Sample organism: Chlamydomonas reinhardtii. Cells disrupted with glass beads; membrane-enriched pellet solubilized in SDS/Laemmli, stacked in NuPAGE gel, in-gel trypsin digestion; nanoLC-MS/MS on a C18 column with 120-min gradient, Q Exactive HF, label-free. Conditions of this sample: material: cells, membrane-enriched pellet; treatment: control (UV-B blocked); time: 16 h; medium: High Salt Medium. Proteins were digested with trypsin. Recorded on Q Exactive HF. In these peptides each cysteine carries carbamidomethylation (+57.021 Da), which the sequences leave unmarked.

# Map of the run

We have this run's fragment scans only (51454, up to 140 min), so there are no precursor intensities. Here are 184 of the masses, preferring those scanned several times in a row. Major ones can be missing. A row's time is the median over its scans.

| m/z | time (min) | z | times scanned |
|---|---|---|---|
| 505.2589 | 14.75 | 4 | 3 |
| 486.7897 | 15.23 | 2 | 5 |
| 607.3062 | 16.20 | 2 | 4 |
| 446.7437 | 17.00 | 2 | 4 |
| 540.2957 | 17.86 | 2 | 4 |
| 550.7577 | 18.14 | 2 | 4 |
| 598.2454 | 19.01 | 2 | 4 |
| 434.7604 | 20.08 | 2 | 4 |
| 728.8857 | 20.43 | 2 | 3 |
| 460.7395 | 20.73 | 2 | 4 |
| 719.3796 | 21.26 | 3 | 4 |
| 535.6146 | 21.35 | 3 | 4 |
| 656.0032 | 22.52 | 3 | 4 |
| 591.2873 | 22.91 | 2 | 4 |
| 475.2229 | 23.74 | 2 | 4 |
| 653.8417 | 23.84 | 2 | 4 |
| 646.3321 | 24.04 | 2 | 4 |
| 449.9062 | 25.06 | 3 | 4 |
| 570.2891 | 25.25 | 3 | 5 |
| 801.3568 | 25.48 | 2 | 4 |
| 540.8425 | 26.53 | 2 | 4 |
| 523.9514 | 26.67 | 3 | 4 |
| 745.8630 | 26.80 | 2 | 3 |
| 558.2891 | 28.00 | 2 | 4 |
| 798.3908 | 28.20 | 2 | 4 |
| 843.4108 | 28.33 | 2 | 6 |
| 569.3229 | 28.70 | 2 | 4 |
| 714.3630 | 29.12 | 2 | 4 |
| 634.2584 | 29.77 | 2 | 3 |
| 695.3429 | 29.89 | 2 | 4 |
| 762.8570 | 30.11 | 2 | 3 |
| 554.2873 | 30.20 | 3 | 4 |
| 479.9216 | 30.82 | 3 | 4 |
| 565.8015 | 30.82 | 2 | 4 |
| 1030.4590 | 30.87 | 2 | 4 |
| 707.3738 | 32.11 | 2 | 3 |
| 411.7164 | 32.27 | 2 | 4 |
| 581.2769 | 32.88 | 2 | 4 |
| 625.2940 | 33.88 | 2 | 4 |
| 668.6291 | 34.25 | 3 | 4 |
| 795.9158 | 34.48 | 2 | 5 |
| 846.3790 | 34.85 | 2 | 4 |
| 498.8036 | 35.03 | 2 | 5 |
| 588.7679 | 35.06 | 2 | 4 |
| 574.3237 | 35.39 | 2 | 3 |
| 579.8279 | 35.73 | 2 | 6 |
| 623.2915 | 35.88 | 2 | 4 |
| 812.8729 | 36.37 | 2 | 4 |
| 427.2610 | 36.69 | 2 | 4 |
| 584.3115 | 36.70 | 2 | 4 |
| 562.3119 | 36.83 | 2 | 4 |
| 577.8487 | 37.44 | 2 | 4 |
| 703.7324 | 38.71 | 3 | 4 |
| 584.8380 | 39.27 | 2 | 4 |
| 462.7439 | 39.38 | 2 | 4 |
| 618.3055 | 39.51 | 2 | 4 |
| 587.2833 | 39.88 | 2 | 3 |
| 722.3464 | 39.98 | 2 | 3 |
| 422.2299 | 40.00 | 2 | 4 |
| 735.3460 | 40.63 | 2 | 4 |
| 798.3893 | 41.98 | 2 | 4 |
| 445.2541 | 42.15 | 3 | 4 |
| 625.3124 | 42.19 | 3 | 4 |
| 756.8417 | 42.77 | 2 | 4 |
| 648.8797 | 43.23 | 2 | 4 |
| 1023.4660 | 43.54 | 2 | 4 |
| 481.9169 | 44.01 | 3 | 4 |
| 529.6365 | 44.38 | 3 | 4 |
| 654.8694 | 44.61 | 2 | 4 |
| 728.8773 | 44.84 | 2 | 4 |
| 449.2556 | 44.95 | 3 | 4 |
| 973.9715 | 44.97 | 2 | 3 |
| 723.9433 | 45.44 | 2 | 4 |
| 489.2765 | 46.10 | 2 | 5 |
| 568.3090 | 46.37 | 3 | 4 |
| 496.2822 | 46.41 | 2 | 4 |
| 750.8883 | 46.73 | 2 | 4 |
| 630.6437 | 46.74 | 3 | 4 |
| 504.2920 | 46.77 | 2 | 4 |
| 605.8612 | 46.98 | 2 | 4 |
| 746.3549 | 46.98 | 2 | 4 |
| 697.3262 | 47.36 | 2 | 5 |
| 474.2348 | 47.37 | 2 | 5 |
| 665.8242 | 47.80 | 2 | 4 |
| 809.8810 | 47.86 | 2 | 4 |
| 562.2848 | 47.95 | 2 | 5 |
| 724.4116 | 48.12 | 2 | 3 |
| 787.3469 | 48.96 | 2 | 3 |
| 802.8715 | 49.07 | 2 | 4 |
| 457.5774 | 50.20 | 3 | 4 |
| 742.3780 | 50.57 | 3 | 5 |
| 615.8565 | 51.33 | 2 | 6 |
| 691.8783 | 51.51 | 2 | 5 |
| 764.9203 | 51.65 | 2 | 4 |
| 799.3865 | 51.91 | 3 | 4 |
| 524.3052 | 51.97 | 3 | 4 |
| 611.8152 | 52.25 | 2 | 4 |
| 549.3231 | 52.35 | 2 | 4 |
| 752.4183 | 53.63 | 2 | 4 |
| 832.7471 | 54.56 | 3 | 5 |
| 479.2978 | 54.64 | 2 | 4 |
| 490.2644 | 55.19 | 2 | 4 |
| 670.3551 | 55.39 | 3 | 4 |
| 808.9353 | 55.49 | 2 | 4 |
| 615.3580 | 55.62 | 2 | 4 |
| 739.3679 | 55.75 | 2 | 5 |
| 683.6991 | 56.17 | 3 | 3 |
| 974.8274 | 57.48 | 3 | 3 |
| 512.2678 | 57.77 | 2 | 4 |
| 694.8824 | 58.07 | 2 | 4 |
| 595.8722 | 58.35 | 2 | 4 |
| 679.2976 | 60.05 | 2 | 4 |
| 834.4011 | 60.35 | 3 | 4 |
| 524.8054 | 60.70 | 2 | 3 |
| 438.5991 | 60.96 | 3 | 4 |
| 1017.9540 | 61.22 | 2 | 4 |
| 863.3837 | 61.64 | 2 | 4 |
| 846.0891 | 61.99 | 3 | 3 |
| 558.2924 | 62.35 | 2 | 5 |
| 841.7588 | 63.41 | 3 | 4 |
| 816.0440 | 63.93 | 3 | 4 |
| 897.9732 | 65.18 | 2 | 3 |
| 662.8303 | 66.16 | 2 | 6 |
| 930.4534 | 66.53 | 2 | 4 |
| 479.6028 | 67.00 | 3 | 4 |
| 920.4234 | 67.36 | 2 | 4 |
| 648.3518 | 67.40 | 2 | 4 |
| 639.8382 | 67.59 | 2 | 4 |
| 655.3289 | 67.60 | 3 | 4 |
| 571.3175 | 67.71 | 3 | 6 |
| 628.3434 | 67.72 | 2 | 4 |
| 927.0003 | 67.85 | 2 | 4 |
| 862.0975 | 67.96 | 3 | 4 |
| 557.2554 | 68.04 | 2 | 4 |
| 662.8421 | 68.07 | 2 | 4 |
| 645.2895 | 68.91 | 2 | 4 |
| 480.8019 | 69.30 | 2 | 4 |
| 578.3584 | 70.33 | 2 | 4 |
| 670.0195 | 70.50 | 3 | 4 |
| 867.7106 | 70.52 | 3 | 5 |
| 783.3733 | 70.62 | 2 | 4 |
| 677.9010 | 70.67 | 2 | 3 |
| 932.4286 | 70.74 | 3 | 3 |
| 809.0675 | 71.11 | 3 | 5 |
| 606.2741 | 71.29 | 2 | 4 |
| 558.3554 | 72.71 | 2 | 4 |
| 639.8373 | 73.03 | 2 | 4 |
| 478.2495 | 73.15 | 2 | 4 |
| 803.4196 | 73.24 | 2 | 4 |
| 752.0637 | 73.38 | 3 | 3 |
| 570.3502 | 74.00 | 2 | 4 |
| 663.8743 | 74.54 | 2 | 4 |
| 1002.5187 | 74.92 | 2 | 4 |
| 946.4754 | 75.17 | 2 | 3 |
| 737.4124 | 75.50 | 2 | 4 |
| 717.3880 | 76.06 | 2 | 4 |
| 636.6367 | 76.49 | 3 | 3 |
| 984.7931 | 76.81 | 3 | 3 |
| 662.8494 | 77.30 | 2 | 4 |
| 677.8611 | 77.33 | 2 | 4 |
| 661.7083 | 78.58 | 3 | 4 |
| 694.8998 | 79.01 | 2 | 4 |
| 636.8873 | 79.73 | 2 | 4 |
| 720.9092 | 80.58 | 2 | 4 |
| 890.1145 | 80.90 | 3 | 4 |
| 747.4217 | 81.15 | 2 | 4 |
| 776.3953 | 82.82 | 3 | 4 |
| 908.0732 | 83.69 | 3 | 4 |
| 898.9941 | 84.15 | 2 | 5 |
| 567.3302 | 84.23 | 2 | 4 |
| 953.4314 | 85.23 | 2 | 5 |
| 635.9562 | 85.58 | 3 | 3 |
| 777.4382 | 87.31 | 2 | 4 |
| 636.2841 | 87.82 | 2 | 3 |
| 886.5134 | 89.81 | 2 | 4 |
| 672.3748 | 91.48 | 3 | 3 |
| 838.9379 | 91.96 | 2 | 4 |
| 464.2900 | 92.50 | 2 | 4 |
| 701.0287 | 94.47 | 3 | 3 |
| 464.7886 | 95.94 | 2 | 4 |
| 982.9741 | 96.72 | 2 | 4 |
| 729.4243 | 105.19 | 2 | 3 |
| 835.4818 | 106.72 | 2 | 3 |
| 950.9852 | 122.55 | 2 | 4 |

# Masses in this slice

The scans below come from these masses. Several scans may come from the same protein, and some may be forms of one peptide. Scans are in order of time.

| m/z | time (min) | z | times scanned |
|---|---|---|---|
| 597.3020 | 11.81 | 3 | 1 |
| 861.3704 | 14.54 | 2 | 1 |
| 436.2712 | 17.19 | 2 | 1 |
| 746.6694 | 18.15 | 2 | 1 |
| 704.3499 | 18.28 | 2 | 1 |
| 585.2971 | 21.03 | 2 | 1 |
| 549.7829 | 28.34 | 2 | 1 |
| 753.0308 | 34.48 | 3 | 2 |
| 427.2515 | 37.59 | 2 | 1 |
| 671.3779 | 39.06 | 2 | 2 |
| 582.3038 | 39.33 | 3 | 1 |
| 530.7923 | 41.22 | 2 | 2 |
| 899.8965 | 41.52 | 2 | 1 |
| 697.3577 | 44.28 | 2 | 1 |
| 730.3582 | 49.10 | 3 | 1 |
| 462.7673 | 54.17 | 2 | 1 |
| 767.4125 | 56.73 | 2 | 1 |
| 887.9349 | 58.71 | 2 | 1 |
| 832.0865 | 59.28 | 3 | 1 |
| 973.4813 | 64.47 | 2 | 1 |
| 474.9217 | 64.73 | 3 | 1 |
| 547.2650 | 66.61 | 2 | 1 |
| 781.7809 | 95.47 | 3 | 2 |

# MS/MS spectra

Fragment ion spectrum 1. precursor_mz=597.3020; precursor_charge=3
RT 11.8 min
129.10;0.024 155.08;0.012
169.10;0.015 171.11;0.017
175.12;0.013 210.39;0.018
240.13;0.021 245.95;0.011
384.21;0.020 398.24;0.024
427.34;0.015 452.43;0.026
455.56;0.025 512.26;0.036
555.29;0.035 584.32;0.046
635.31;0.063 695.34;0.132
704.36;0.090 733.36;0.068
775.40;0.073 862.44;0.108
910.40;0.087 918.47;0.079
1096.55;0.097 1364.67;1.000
Fragment matches:
155.08,internal-GP
171.11,b2
175.12,y1
704.36,y8
733.36,y17++
775.40,y9
862.44,y10
1096.55,y12
1364.67,y16
Peptide call: VAGPTPGGGPHSAASGSGIGR (confidence 90%)
Source protein: Myosin motor domain-containing protein (CHLRE_09g416250v5, A0A2K3DG07)

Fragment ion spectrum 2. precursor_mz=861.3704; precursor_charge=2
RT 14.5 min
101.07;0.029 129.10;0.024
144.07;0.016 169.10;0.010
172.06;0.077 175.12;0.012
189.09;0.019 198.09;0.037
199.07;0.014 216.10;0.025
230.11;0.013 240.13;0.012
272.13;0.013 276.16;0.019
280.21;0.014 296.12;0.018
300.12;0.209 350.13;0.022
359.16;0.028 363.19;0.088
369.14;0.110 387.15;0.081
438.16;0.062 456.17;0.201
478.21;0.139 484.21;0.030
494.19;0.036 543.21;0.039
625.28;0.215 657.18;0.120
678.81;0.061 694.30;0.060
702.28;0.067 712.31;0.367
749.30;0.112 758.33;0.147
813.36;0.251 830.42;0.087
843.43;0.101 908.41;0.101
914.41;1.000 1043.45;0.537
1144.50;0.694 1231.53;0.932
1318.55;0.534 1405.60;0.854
Fragment matches: no ion series assigned
Peptide call: not identified

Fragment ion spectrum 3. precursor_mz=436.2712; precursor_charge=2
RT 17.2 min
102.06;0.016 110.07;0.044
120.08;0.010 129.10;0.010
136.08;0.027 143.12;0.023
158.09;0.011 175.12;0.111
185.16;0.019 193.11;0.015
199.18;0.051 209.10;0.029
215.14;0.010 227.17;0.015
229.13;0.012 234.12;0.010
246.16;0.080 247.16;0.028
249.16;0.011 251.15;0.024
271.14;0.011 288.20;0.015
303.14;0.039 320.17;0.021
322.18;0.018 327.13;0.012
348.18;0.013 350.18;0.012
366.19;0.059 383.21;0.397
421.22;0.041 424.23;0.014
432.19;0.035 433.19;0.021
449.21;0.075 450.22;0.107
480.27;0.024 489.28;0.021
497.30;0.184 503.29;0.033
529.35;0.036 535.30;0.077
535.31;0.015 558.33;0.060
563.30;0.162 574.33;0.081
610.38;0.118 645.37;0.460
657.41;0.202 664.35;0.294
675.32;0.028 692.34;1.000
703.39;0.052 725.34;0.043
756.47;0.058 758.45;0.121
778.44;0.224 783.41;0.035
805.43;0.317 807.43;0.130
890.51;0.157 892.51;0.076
Fragment matches:
158.09,y1-NH3
175.12,y1
199.18,a2
227.17,b2
497.30,b5
503.29,y4
574.33,y5
610.38,b6
645.37,y6
758.45,y7
Peptide call: LLAAQLSR (confidence 99%)
Source protein: RNA-editing substrate-binding complex 6 protein domain-containing protein (CHLRE_09g386200v5, A0A2K3DCD9)

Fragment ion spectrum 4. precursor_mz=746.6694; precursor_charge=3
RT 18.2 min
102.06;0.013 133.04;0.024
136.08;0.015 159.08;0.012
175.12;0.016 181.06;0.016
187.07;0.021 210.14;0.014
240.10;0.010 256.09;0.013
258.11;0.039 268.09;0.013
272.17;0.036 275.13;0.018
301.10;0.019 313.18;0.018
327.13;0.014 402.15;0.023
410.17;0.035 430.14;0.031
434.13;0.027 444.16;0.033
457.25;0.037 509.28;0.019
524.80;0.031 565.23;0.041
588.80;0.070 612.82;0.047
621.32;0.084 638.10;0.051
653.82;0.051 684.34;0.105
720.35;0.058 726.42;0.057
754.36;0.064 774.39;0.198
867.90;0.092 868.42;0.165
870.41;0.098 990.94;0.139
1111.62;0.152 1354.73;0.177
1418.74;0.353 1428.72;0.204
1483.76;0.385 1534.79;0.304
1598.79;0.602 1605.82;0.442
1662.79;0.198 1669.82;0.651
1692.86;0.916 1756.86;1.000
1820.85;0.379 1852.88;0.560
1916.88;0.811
Fragment matches:
102.06,imm E
133.04,imm C(cam)
175.12,y1
240.10,b3-H2O
258.11,b3
272.17,y2
457.25,y4
588.80,y10++
726.42,y7
774.39,y13++
990.94,y17++
1354.73,y12-CH4SO
1418.74,y12
1483.76,y13-CH4SO
1598.79,y14-CH4SO
1662.79,y14
1669.82,y15-CH4SO
1756.86,y16-CH4SO
1820.85,y16
1916.88,y17-CH4SO
Peptide call: AGECSADELERM(ox)M(ox)GIVANPR (confidence 99%)
Source protein: Small ribosomal subunit protein uS13 (RPS18, P49202)

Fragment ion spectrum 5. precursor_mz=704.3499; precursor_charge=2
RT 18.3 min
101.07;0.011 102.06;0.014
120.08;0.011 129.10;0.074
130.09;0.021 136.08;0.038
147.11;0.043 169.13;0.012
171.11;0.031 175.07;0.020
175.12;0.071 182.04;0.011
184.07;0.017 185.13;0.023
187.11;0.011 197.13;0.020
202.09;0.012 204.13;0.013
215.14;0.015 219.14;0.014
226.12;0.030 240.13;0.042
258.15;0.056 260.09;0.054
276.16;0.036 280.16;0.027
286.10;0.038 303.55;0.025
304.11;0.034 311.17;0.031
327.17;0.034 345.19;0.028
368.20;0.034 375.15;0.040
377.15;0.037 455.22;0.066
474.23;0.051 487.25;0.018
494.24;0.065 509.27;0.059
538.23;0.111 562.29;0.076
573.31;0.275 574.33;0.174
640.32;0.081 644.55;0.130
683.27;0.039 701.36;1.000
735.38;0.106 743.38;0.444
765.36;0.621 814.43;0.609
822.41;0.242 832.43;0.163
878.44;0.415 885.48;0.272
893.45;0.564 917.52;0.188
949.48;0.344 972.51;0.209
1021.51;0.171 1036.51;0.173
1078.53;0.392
Fragment matches:
102.06,imm E
171.11,b2
175.12,y1
240.13,b3-H2O
258.15,b3
345.19,y3-CH4SO
474.23,y4-CH4SO
538.23,y4
701.36,y7-CH4SO
765.36,y7
878.44,y8
885.48,y9-CH4SO
949.48,y9
972.51,y10-CH4SO
1036.51,y10
Peptide call: LGSGGSALGAVESM(ox)R (confidence 99%)
Source protein: RNA-editing substrate-binding complex 6 protein domain-containing protein (CHLRE_09g386200v5, A0A2K3DCD9)

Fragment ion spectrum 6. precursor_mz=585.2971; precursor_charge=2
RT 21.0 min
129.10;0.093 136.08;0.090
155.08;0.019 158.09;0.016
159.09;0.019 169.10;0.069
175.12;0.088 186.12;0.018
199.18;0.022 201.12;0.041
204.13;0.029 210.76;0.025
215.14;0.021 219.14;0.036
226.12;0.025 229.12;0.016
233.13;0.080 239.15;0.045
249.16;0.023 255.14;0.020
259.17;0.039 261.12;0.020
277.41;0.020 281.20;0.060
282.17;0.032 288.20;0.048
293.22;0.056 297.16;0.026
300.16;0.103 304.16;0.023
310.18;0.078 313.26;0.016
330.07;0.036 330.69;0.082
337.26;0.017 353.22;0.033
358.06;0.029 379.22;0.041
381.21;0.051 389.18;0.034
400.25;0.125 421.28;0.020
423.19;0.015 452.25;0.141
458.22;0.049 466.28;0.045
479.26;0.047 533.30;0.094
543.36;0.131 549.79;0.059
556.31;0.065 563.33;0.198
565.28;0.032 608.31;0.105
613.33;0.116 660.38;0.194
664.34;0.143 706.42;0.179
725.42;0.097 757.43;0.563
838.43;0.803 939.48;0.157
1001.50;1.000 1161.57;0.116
Fragment matches:
129.10,y1-H2O
136.08,imm Y
169.10,b2
304.16,a3
310.18,y2
381.21,y3
389.18,b4
452.25,y4
838.43,y8
1001.50,y9
Peptide call: APYGSLEAAYK (confidence 99%)
Source protein: NADH-ubiquinone oxidoreductase chain 4 (ND4, P20113)

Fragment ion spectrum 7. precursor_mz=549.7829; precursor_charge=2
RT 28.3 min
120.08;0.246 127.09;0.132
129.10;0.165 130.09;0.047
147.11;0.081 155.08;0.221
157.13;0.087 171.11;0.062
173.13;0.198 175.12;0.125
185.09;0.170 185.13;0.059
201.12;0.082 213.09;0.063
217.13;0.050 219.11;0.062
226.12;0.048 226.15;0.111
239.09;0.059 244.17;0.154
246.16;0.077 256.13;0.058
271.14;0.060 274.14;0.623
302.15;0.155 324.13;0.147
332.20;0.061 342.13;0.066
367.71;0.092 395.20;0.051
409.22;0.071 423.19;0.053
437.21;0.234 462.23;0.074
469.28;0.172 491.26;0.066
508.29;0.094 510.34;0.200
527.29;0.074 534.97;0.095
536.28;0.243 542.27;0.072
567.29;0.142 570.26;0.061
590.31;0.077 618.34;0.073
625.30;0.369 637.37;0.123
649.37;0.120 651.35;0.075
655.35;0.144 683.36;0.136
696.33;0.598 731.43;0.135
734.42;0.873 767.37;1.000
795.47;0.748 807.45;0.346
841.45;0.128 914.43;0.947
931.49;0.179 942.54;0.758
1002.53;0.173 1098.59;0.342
Fragment matches:
120.08,imm F
157.13,a2
175.12,y1
185.13,b2
246.16,y2
332.20,b3
462.23,y4
625.30,y5
696.33,y6
767.37,y7
914.43,y8
Peptide call: ALFAAYSEAR (confidence 99%)
Source protein: glycine--tRNA ligase (CHLRE_10g433000v5, A0A2K3D9Z9)
Likely co-fragmented peptide: GPFVADHLLK, charge 2, m/z 548.81; its peaks: y1 147.11, b2 155.08, b3 302.15, y4 510.34, y7 795.47, y8 942.54

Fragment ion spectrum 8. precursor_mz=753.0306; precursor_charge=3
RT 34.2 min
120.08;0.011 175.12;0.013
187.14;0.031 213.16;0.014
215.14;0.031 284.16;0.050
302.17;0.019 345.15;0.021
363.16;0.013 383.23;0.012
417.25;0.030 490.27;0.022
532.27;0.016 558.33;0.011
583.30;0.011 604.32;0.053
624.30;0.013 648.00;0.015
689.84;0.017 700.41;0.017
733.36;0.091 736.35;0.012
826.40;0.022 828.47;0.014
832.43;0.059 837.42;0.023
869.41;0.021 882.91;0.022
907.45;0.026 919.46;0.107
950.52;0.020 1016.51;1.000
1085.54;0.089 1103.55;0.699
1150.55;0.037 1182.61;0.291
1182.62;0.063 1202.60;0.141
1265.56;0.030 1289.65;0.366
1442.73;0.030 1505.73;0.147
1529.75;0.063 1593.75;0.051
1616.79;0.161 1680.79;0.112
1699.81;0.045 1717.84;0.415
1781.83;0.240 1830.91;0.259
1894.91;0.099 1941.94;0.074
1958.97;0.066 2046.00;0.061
Fragment matches:
120.08,imm F
175.12,y1
345.15,b3-H2O
363.16,b3
417.25,y3
532.27,y4
689.84,y11++
882.91,y15-NH3++
1150.55,y9
1289.65,b12-H2O
1529.75,y13-CH4SO
1593.75,y13
1616.79,y14-CH4SO
1680.79,y14
1717.84,y15-CH4SO
1781.83,y15
1830.91,y16-CH4SO
1894.91,y16
1958.97,y17-CH4SO
2046.00,y18-CH4SO
Peptide call: FSQLTSSQLDTVM(ox)RDDLER (confidence 99%)
Source protein: Small ribosomal subunit protein uS13 (RPS18, P49202)
Likely co-fragmented peptide: TLSVSPSVENPAFR, charge 2, m/z 752.39; its peaks: b2 215.14, b3 302.17, y4 490.27, y5 604.32, y6 733.36, y7 832.43, y8 919.46, y9 1016.51, y10 1103.55

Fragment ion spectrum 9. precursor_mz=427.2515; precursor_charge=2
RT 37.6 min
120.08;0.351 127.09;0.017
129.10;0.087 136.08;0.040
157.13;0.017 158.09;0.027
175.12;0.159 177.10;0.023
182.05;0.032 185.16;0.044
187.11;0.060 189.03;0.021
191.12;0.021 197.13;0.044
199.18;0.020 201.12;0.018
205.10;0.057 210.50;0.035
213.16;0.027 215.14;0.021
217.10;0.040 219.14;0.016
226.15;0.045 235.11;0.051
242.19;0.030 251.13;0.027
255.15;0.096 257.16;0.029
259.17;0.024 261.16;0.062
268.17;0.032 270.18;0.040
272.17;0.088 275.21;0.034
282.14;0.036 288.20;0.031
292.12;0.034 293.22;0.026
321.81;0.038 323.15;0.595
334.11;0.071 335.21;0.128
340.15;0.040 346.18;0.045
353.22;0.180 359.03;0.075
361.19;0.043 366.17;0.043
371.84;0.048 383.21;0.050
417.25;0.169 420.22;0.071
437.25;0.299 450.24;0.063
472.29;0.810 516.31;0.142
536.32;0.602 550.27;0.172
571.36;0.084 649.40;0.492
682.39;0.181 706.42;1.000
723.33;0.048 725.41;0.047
Fragment matches:
120.08,imm F
136.08,imm Y
158.09,y1-NH3
175.12,y1
177.10,a2
185.16,internal-LV-CO
205.10,b2
213.16,internal-LV
257.16,y2-NH3
270.18,internal-GLV
417.25,b4
420.22,y3-NH3
437.25,y3
536.32,y4
649.40,y5
706.42,y6
Peptide call: FGLVYVR (confidence 99%)
Source protein: Intron-binding protein aquarius (CHLRE_06g300750v5, A0A2K3DR41)

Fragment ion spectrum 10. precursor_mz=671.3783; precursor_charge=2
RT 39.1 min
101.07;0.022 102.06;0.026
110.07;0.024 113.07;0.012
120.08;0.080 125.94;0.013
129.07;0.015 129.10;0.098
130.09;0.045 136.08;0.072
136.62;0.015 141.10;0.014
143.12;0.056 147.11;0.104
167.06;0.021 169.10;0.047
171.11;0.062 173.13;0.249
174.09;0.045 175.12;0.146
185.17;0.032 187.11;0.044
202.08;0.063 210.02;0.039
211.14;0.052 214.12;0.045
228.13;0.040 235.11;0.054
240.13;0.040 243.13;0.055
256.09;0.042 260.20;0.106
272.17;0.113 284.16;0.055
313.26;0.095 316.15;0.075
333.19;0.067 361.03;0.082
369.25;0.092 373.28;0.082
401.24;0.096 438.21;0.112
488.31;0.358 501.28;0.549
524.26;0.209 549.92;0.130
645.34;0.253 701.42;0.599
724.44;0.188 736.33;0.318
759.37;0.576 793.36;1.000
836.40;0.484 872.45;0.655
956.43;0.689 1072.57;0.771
Fragment matches:
143.12,a2
171.11,b2
175.12,y1
645.34,y6
759.37,y7
872.45,y8
1072.57,y10
Peptide call: AVVSLLNANDAVR (confidence 99%)
Source protein: UBC core domain-containing protein (CHLRE_12g510300v5, A0A2K3D2N2)

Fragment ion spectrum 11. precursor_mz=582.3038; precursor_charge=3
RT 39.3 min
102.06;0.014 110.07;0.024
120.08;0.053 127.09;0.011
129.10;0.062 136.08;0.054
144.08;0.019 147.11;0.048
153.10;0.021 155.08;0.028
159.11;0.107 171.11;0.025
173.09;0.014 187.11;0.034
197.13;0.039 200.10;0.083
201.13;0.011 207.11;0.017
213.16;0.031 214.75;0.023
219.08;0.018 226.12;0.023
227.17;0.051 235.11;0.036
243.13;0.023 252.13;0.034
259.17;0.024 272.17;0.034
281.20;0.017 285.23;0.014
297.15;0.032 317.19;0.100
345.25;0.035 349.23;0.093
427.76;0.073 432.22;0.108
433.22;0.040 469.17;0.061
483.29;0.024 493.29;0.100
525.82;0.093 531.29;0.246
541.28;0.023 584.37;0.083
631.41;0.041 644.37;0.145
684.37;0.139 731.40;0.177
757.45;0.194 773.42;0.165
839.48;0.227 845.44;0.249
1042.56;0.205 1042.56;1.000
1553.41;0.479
Fragment matches:
110.07,imm H
120.08,imm F
187.11,b2
317.19,y3
432.22,y4
531.29,y5
644.37,y6
731.40,y7
845.44,y8
Peptide call: VSFSHTQINSIVDAAR (confidence 90%)
Source protein: Uncharacterized protein (CHLRE_12g513500v5, A0A2K3D3K4)

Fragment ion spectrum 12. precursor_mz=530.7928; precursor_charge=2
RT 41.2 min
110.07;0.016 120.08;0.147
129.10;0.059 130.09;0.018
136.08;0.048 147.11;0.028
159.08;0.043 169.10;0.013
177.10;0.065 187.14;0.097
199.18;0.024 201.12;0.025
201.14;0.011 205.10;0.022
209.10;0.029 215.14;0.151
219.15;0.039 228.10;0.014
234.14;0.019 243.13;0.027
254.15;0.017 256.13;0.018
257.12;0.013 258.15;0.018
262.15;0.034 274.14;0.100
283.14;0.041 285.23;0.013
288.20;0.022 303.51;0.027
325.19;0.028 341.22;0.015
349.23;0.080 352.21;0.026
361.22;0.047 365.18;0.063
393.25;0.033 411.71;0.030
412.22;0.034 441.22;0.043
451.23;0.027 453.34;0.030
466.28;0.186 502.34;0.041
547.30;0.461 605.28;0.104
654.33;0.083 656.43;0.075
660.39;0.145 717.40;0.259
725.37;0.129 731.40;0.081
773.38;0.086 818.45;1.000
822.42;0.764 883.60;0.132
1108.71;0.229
Fragment matches:
215.14,a2
243.13,b2
262.15,y2
361.22,y3
466.28,y8++
547.30,y4
660.39,y5
717.40,y6
818.45,y7
Peptide call: EITGLWVSR (confidence 99%)
Source protein: glycine--tRNA ligase (CHLRE_10g433000v5, A0A2K3D9Z9)
Likely co-fragmented peptide: TIFVTGFPANVHER, charge 3, m/z 529.95; its peaks: y3 441.22, y5 654.33, y6 725.37, y7 822.42

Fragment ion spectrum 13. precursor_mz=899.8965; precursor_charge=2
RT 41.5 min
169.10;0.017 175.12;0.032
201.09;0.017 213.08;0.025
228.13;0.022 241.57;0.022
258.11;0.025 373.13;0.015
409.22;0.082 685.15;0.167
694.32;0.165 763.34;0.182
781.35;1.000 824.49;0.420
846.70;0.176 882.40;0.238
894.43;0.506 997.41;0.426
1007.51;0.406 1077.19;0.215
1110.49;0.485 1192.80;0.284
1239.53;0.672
Fragment matches:
175.12,y1
201.09,internal-EA
258.11,internal-EQ
373.13,internal-EQD
409.22,y3
763.34,y6-H2O
781.35,y6
882.40,y7
997.41,y8
1110.49,y9
1239.53,y10
Peptide call: LGMGEAELDTEQDFSR via the M+1 peak (confidence 90%)
Source protein: Intron-binding protein aquarius (CHLRE_06g300750v5, A0A2K3DR41)

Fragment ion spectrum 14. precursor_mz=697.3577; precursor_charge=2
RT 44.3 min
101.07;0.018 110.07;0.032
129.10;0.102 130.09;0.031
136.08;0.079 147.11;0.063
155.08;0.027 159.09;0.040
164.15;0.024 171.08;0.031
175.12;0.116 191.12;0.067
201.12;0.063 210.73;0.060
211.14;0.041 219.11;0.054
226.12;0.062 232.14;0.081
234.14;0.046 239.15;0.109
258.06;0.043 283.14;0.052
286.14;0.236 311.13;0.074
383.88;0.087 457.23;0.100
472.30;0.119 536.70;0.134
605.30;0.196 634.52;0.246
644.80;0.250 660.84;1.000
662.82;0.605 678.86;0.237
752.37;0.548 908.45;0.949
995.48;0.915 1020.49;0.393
Fragment matches:
175.12,y1
201.12,internal-LS
286.14,b3
605.30,y6
752.37,y7
908.45,y9
995.48,y10
Peptide call: LGDLSGVFNATGSR (confidence 90%)
Source protein: UBC core domain-containing protein (CHLRE_12g510300v5, A0A2K3D2N2)

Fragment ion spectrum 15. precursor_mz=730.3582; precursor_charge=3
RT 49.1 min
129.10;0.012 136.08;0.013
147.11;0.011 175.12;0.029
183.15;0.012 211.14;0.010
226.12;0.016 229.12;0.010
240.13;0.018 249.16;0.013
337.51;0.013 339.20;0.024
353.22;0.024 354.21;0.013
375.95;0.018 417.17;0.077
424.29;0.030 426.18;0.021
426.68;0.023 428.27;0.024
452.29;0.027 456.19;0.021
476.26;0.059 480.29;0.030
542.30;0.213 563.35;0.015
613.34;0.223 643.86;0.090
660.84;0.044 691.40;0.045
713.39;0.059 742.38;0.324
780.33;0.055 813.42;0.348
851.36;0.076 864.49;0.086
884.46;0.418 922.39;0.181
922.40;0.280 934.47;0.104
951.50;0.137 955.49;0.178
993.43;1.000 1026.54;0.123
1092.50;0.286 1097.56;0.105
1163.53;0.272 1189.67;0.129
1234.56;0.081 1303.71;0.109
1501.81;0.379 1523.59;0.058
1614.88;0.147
Fragment matches:
175.12,y1
240.13,internal-APA
417.17,b8-H2O++
426.18,b8++
426.68,b8++ 13C
542.30,y6
613.34,y7
660.84,y16-H2O++
742.38,y8
780.33,b7
813.42,y9
851.36,b8
884.46,y10
922.39,b9
955.49,y11
993.43,b10
1026.54,y12
1092.50,b11
1097.56,y13
1163.53,b12
1234.56,b13
Peptide call: (fo)-HPESEATAAAVAAAAAEAPAAGAR (confidence 55%) or HPESEAT(fo)AAAVAAAAAEAPAAGAR (confidence 5%)
Source protein: C2H2-type domain-containing protein (CHLRE_03g152150v5, A8J2L0), if the peptide is right

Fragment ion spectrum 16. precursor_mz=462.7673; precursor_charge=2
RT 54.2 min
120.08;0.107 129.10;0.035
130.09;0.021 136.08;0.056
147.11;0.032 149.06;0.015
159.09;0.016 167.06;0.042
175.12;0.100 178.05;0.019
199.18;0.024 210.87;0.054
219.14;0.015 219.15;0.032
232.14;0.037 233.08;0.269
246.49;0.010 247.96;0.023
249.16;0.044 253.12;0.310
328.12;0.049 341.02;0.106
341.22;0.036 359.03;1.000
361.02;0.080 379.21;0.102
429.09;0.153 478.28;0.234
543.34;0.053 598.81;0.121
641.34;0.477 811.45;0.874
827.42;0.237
Fragment matches:
120.08,imm F
136.08,imm Y
175.12,y1
232.14,y2
379.21,y3
478.28,y4
641.34,y5
811.45,y7
Peptide call: LGLYVFGR (confidence 99%)
Source protein: Intron-binding protein aquarius (CHLRE_06g300750v5, A0A2K3DR41)

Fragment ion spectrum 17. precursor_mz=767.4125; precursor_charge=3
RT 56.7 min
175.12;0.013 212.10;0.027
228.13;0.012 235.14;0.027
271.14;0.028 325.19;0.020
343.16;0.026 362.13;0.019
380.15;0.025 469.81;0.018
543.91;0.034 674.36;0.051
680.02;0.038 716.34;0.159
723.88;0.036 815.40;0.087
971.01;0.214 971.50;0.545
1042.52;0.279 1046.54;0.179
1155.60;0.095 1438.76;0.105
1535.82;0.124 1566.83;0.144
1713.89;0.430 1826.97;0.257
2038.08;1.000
Fragment matches:
175.12,y1
212.10,internal-PN
228.13,internal-NI
235.14,a2
325.19,internal-PNI
343.16,internal-NVE
971.01,y17++
971.50,b17++
1438.76,y13
1566.83,y14
1713.89,y15
1826.97,y16
2038.08,y18
Peptide call: YVPNIFQQRPTPSNVEAAIR (confidence 90%)
Source protein: NADP-dependent oxidoreductase domain-containing protein (CHLRE_12g518900v5, A0A2K3D3Y6)

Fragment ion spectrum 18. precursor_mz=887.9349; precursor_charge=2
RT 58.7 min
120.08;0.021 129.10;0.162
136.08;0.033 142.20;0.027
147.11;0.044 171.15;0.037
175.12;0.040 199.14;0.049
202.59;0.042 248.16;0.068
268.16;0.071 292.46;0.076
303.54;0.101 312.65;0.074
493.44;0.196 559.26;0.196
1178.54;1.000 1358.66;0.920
Fragment matches: no ion series assigned
Peptide call: no reliable match

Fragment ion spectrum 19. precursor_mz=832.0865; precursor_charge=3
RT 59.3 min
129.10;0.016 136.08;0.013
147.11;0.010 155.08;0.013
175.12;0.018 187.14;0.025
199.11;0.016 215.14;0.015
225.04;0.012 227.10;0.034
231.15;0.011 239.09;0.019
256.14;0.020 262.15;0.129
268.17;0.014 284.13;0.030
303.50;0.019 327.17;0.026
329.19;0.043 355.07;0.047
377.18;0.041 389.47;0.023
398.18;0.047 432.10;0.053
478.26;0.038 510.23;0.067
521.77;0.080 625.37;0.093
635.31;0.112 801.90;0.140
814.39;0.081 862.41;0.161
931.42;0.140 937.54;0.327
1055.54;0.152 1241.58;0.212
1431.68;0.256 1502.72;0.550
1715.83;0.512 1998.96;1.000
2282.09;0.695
Fragment matches:
136.08,imm Y
155.08,internal-GP
175.12,y1
199.11,internal-PE-CO
227.10,internal-PE
262.15,y2
268.17,internal-LGP
377.18,y3
398.18,internal-PWN
478.26,b5-H2O
510.23,internal-PEPW
521.77,y9++
1431.68,y12
1502.72,y13
1715.83,y15
1998.96,y17
2282.09,y20
Peptide call: VLGPEPWNVAYPEPSIRPDDSR (confidence 90%)
Source protein: glycine--tRNA ligase (CHLRE_10g433000v5, A0A2K3D9Z9)

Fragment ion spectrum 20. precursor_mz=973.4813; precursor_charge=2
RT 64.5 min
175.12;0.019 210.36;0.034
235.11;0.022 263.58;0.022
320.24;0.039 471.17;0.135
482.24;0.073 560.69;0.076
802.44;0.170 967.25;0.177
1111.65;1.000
Fragment matches:
175.12,y1
235.11,b2
471.17,internal-PEED
802.44,y8
1111.65,y11
Peptide call: YAEPEEDPLVTVAGEVAR via the M+1 peak (confidence 60%)
Source protein: Uncharacterized protein (CHLRE_07g315550v5, A0A2K3DIN9), if the peptide is right

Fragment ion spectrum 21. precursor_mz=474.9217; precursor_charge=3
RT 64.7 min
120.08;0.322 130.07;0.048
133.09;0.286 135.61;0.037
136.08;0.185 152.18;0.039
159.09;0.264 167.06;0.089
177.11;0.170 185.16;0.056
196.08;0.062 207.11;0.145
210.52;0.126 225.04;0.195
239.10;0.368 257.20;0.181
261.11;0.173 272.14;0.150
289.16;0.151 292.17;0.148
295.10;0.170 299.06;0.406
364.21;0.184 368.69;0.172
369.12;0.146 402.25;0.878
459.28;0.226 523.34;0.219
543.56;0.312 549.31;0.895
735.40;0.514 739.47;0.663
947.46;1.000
Fragment matches:
120.08,imm F
136.08,imm Y
159.09,imm W
207.11,a2
272.14,y2-NH3
289.16,y2
292.17,internal-YK
402.25,y3
549.31,y4
735.40,y5
947.46,y7
Peptide call: AYKIPDWFLNR (confidence 99%)
Source protein: Small ribosomal subunit protein uS13 (RPS18, P49202)

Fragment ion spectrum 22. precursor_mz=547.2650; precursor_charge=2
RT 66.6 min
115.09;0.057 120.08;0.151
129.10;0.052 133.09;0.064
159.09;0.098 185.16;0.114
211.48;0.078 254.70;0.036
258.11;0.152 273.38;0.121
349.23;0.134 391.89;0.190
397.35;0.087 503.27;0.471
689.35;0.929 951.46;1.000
Fragment matches:
115.09,a2
120.08,imm F
159.09,imm W
258.11,b3
503.27,y4
689.35,y5
951.46,y7
Peptide call: AADFWAAWR (confidence 99%)
Source protein: Uncharacterized protein (CHLRE_12g513500v5, A0A2K3D3K4)

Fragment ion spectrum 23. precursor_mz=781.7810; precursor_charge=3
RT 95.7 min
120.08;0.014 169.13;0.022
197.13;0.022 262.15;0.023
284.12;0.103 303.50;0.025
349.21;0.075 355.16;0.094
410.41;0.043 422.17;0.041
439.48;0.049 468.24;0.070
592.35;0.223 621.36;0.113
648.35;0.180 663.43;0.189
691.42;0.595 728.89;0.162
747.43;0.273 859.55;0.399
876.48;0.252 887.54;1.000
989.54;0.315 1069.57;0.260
Fragment matches:
169.13,internal-PV-CO
197.13,internal-PV
284.12,internal-PAD
349.21,y3
355.16,internal-PADA
468.24,internal-PADAL
592.35,b6
621.36,b13++
648.35,y6
663.43,a7
691.42,b7
728.89,y14++
747.43,y7
859.55,a9
876.48,y8
887.54,b9
989.54,y9
Peptide call: RAPAPVVPVPADALLEVAEVTTK (confidence 90%)
Source protein: C2H2-type domain-containing protein (CHLRE_03g152150v5, A8J2L0)

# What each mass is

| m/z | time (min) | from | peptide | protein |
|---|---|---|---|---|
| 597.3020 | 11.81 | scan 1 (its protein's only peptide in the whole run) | VAGPTPGGGPHSAASGSGIGR | Myosin motor domain-containing protein (A0A2K3DG07) (rests on one peptide) |
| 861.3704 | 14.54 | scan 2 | no label | - |
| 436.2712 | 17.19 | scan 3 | LLAAQLSR | RNA-editing substrate-binding complex 6 protein domain-containing protein (A0A2K3DCD9) |
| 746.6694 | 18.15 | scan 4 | AGECSADELERM(ox)M(ox)GIVANPR | RPS18 |
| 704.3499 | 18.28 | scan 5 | LGSGGSALGAVESM(ox)R | RNA-editing substrate-binding complex 6 protein domain-containing protein (A0A2K3DCD9) |
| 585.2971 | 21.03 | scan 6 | APYGSLEAAYK | ND4 |
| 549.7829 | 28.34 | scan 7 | ALFAAYSEAR | glycine--tRNA ligase (A0A2K3D9Z9) |
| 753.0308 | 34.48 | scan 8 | FSQLTSSQLDTVM(ox)RDDLER | RPS18 |
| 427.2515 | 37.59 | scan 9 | FGLVYVR | Intron-binding protein aquarius (A0A2K3DR41) |
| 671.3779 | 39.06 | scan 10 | AVVSLLNANDAVR | UBC core domain-containing protein (A0A2K3D2N2) |
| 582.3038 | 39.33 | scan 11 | VSFSHTQINSIVDAAR | Uncharacterized protein (A0A2K3D3K4) |
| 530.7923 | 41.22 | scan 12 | EITGLWVSR | glycine--tRNA ligase (A0A2K3D9Z9) |
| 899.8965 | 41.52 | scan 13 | LGMGEAELDTEQDFSR via the M+1 peak | Intron-binding protein aquarius (A0A2K3DR41) |
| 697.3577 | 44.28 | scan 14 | LGDLSGVFNATGSR | UBC core domain-containing protein (A0A2K3D2N2) |
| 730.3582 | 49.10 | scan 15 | (fo)-HPESEATAAAVAAAAAEAPAAGAR (uncertain) | C2H2-type domain-containing protein (A8J2L0), if the peptide is right |
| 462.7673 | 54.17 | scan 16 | LGLYVFGR | Intron-binding protein aquarius (A0A2K3DR41) |
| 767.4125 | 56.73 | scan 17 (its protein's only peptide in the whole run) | YVPNIFQQRPTPSNVEAAIR | NADP-dependent oxidoreductase domain-containing protein (A0A2K3D3Y6) (rests on one peptide) |
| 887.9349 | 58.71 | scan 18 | no label | - |
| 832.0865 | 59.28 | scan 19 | VLGPEPWNVAYPEPSIRPDDSR | glycine--tRNA ligase (A0A2K3D9Z9) |
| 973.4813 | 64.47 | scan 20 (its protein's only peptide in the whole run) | YAEPEEDPLVTVAGEVAR via the M+1 peak (uncertain) | Uncharacterized protein (A0A2K3DIN9), if the peptide is right (rests on one peptide) |
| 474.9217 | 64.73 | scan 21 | AYKIPDWFLNR | RPS18 |
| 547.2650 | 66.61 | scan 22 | AADFWAAWR | Uncharacterized protein (A0A2K3D3K4) |
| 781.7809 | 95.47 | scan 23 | RAPAPVVPVPADALLEVAEVTTK | C2H2-type domain-containing protein (A8J2L0) |

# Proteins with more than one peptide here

- Scans 3 and 5: 2 peptides of RNA-editing substrate-binding complex 6 protein domain-containing protein (CHLRE_09g386200v5, A0A2K3DCD9). These scans cover residues 492-506 and 569-576 of its 689 residues.
- Scans 4, 8 and 21: 3 peptides of Small ribosomal subunit protein uS13 (RPS18, P49202). These scans cover residues 57-87 and 96-114 of its 153 residues.
- Scans 7, 12 and 19: 3 peptides of glycine--tRNA ligase (CHLRE_10g433000v5, A0A2K3D9Z9). These scans cover residues 135-156, 364-372 and 1034-1043 of its 1109 residues.
- Scans 9, 13 and 16: 3 peptides of Intron-binding protein aquarius (CHLRE_06g300750v5, A0A2K3DR41). These scans cover residues 941-947, 1279-1294 and 1701-1708 of its 1844 residues.
- Scans 10 and 14: 2 peptides of UBC core domain-containing protein (CHLRE_12g510300v5, A0A2K3D2N2). These scans cover residues 506-519 and 713-725 of its 1430 residues.
- Scans 11 and 22: 2 peptides of Uncharacterized protein (CHLRE_12g513500v5, A0A2K3D3K4). These scans cover residues 727-735 and 759-774 of its 925 residues.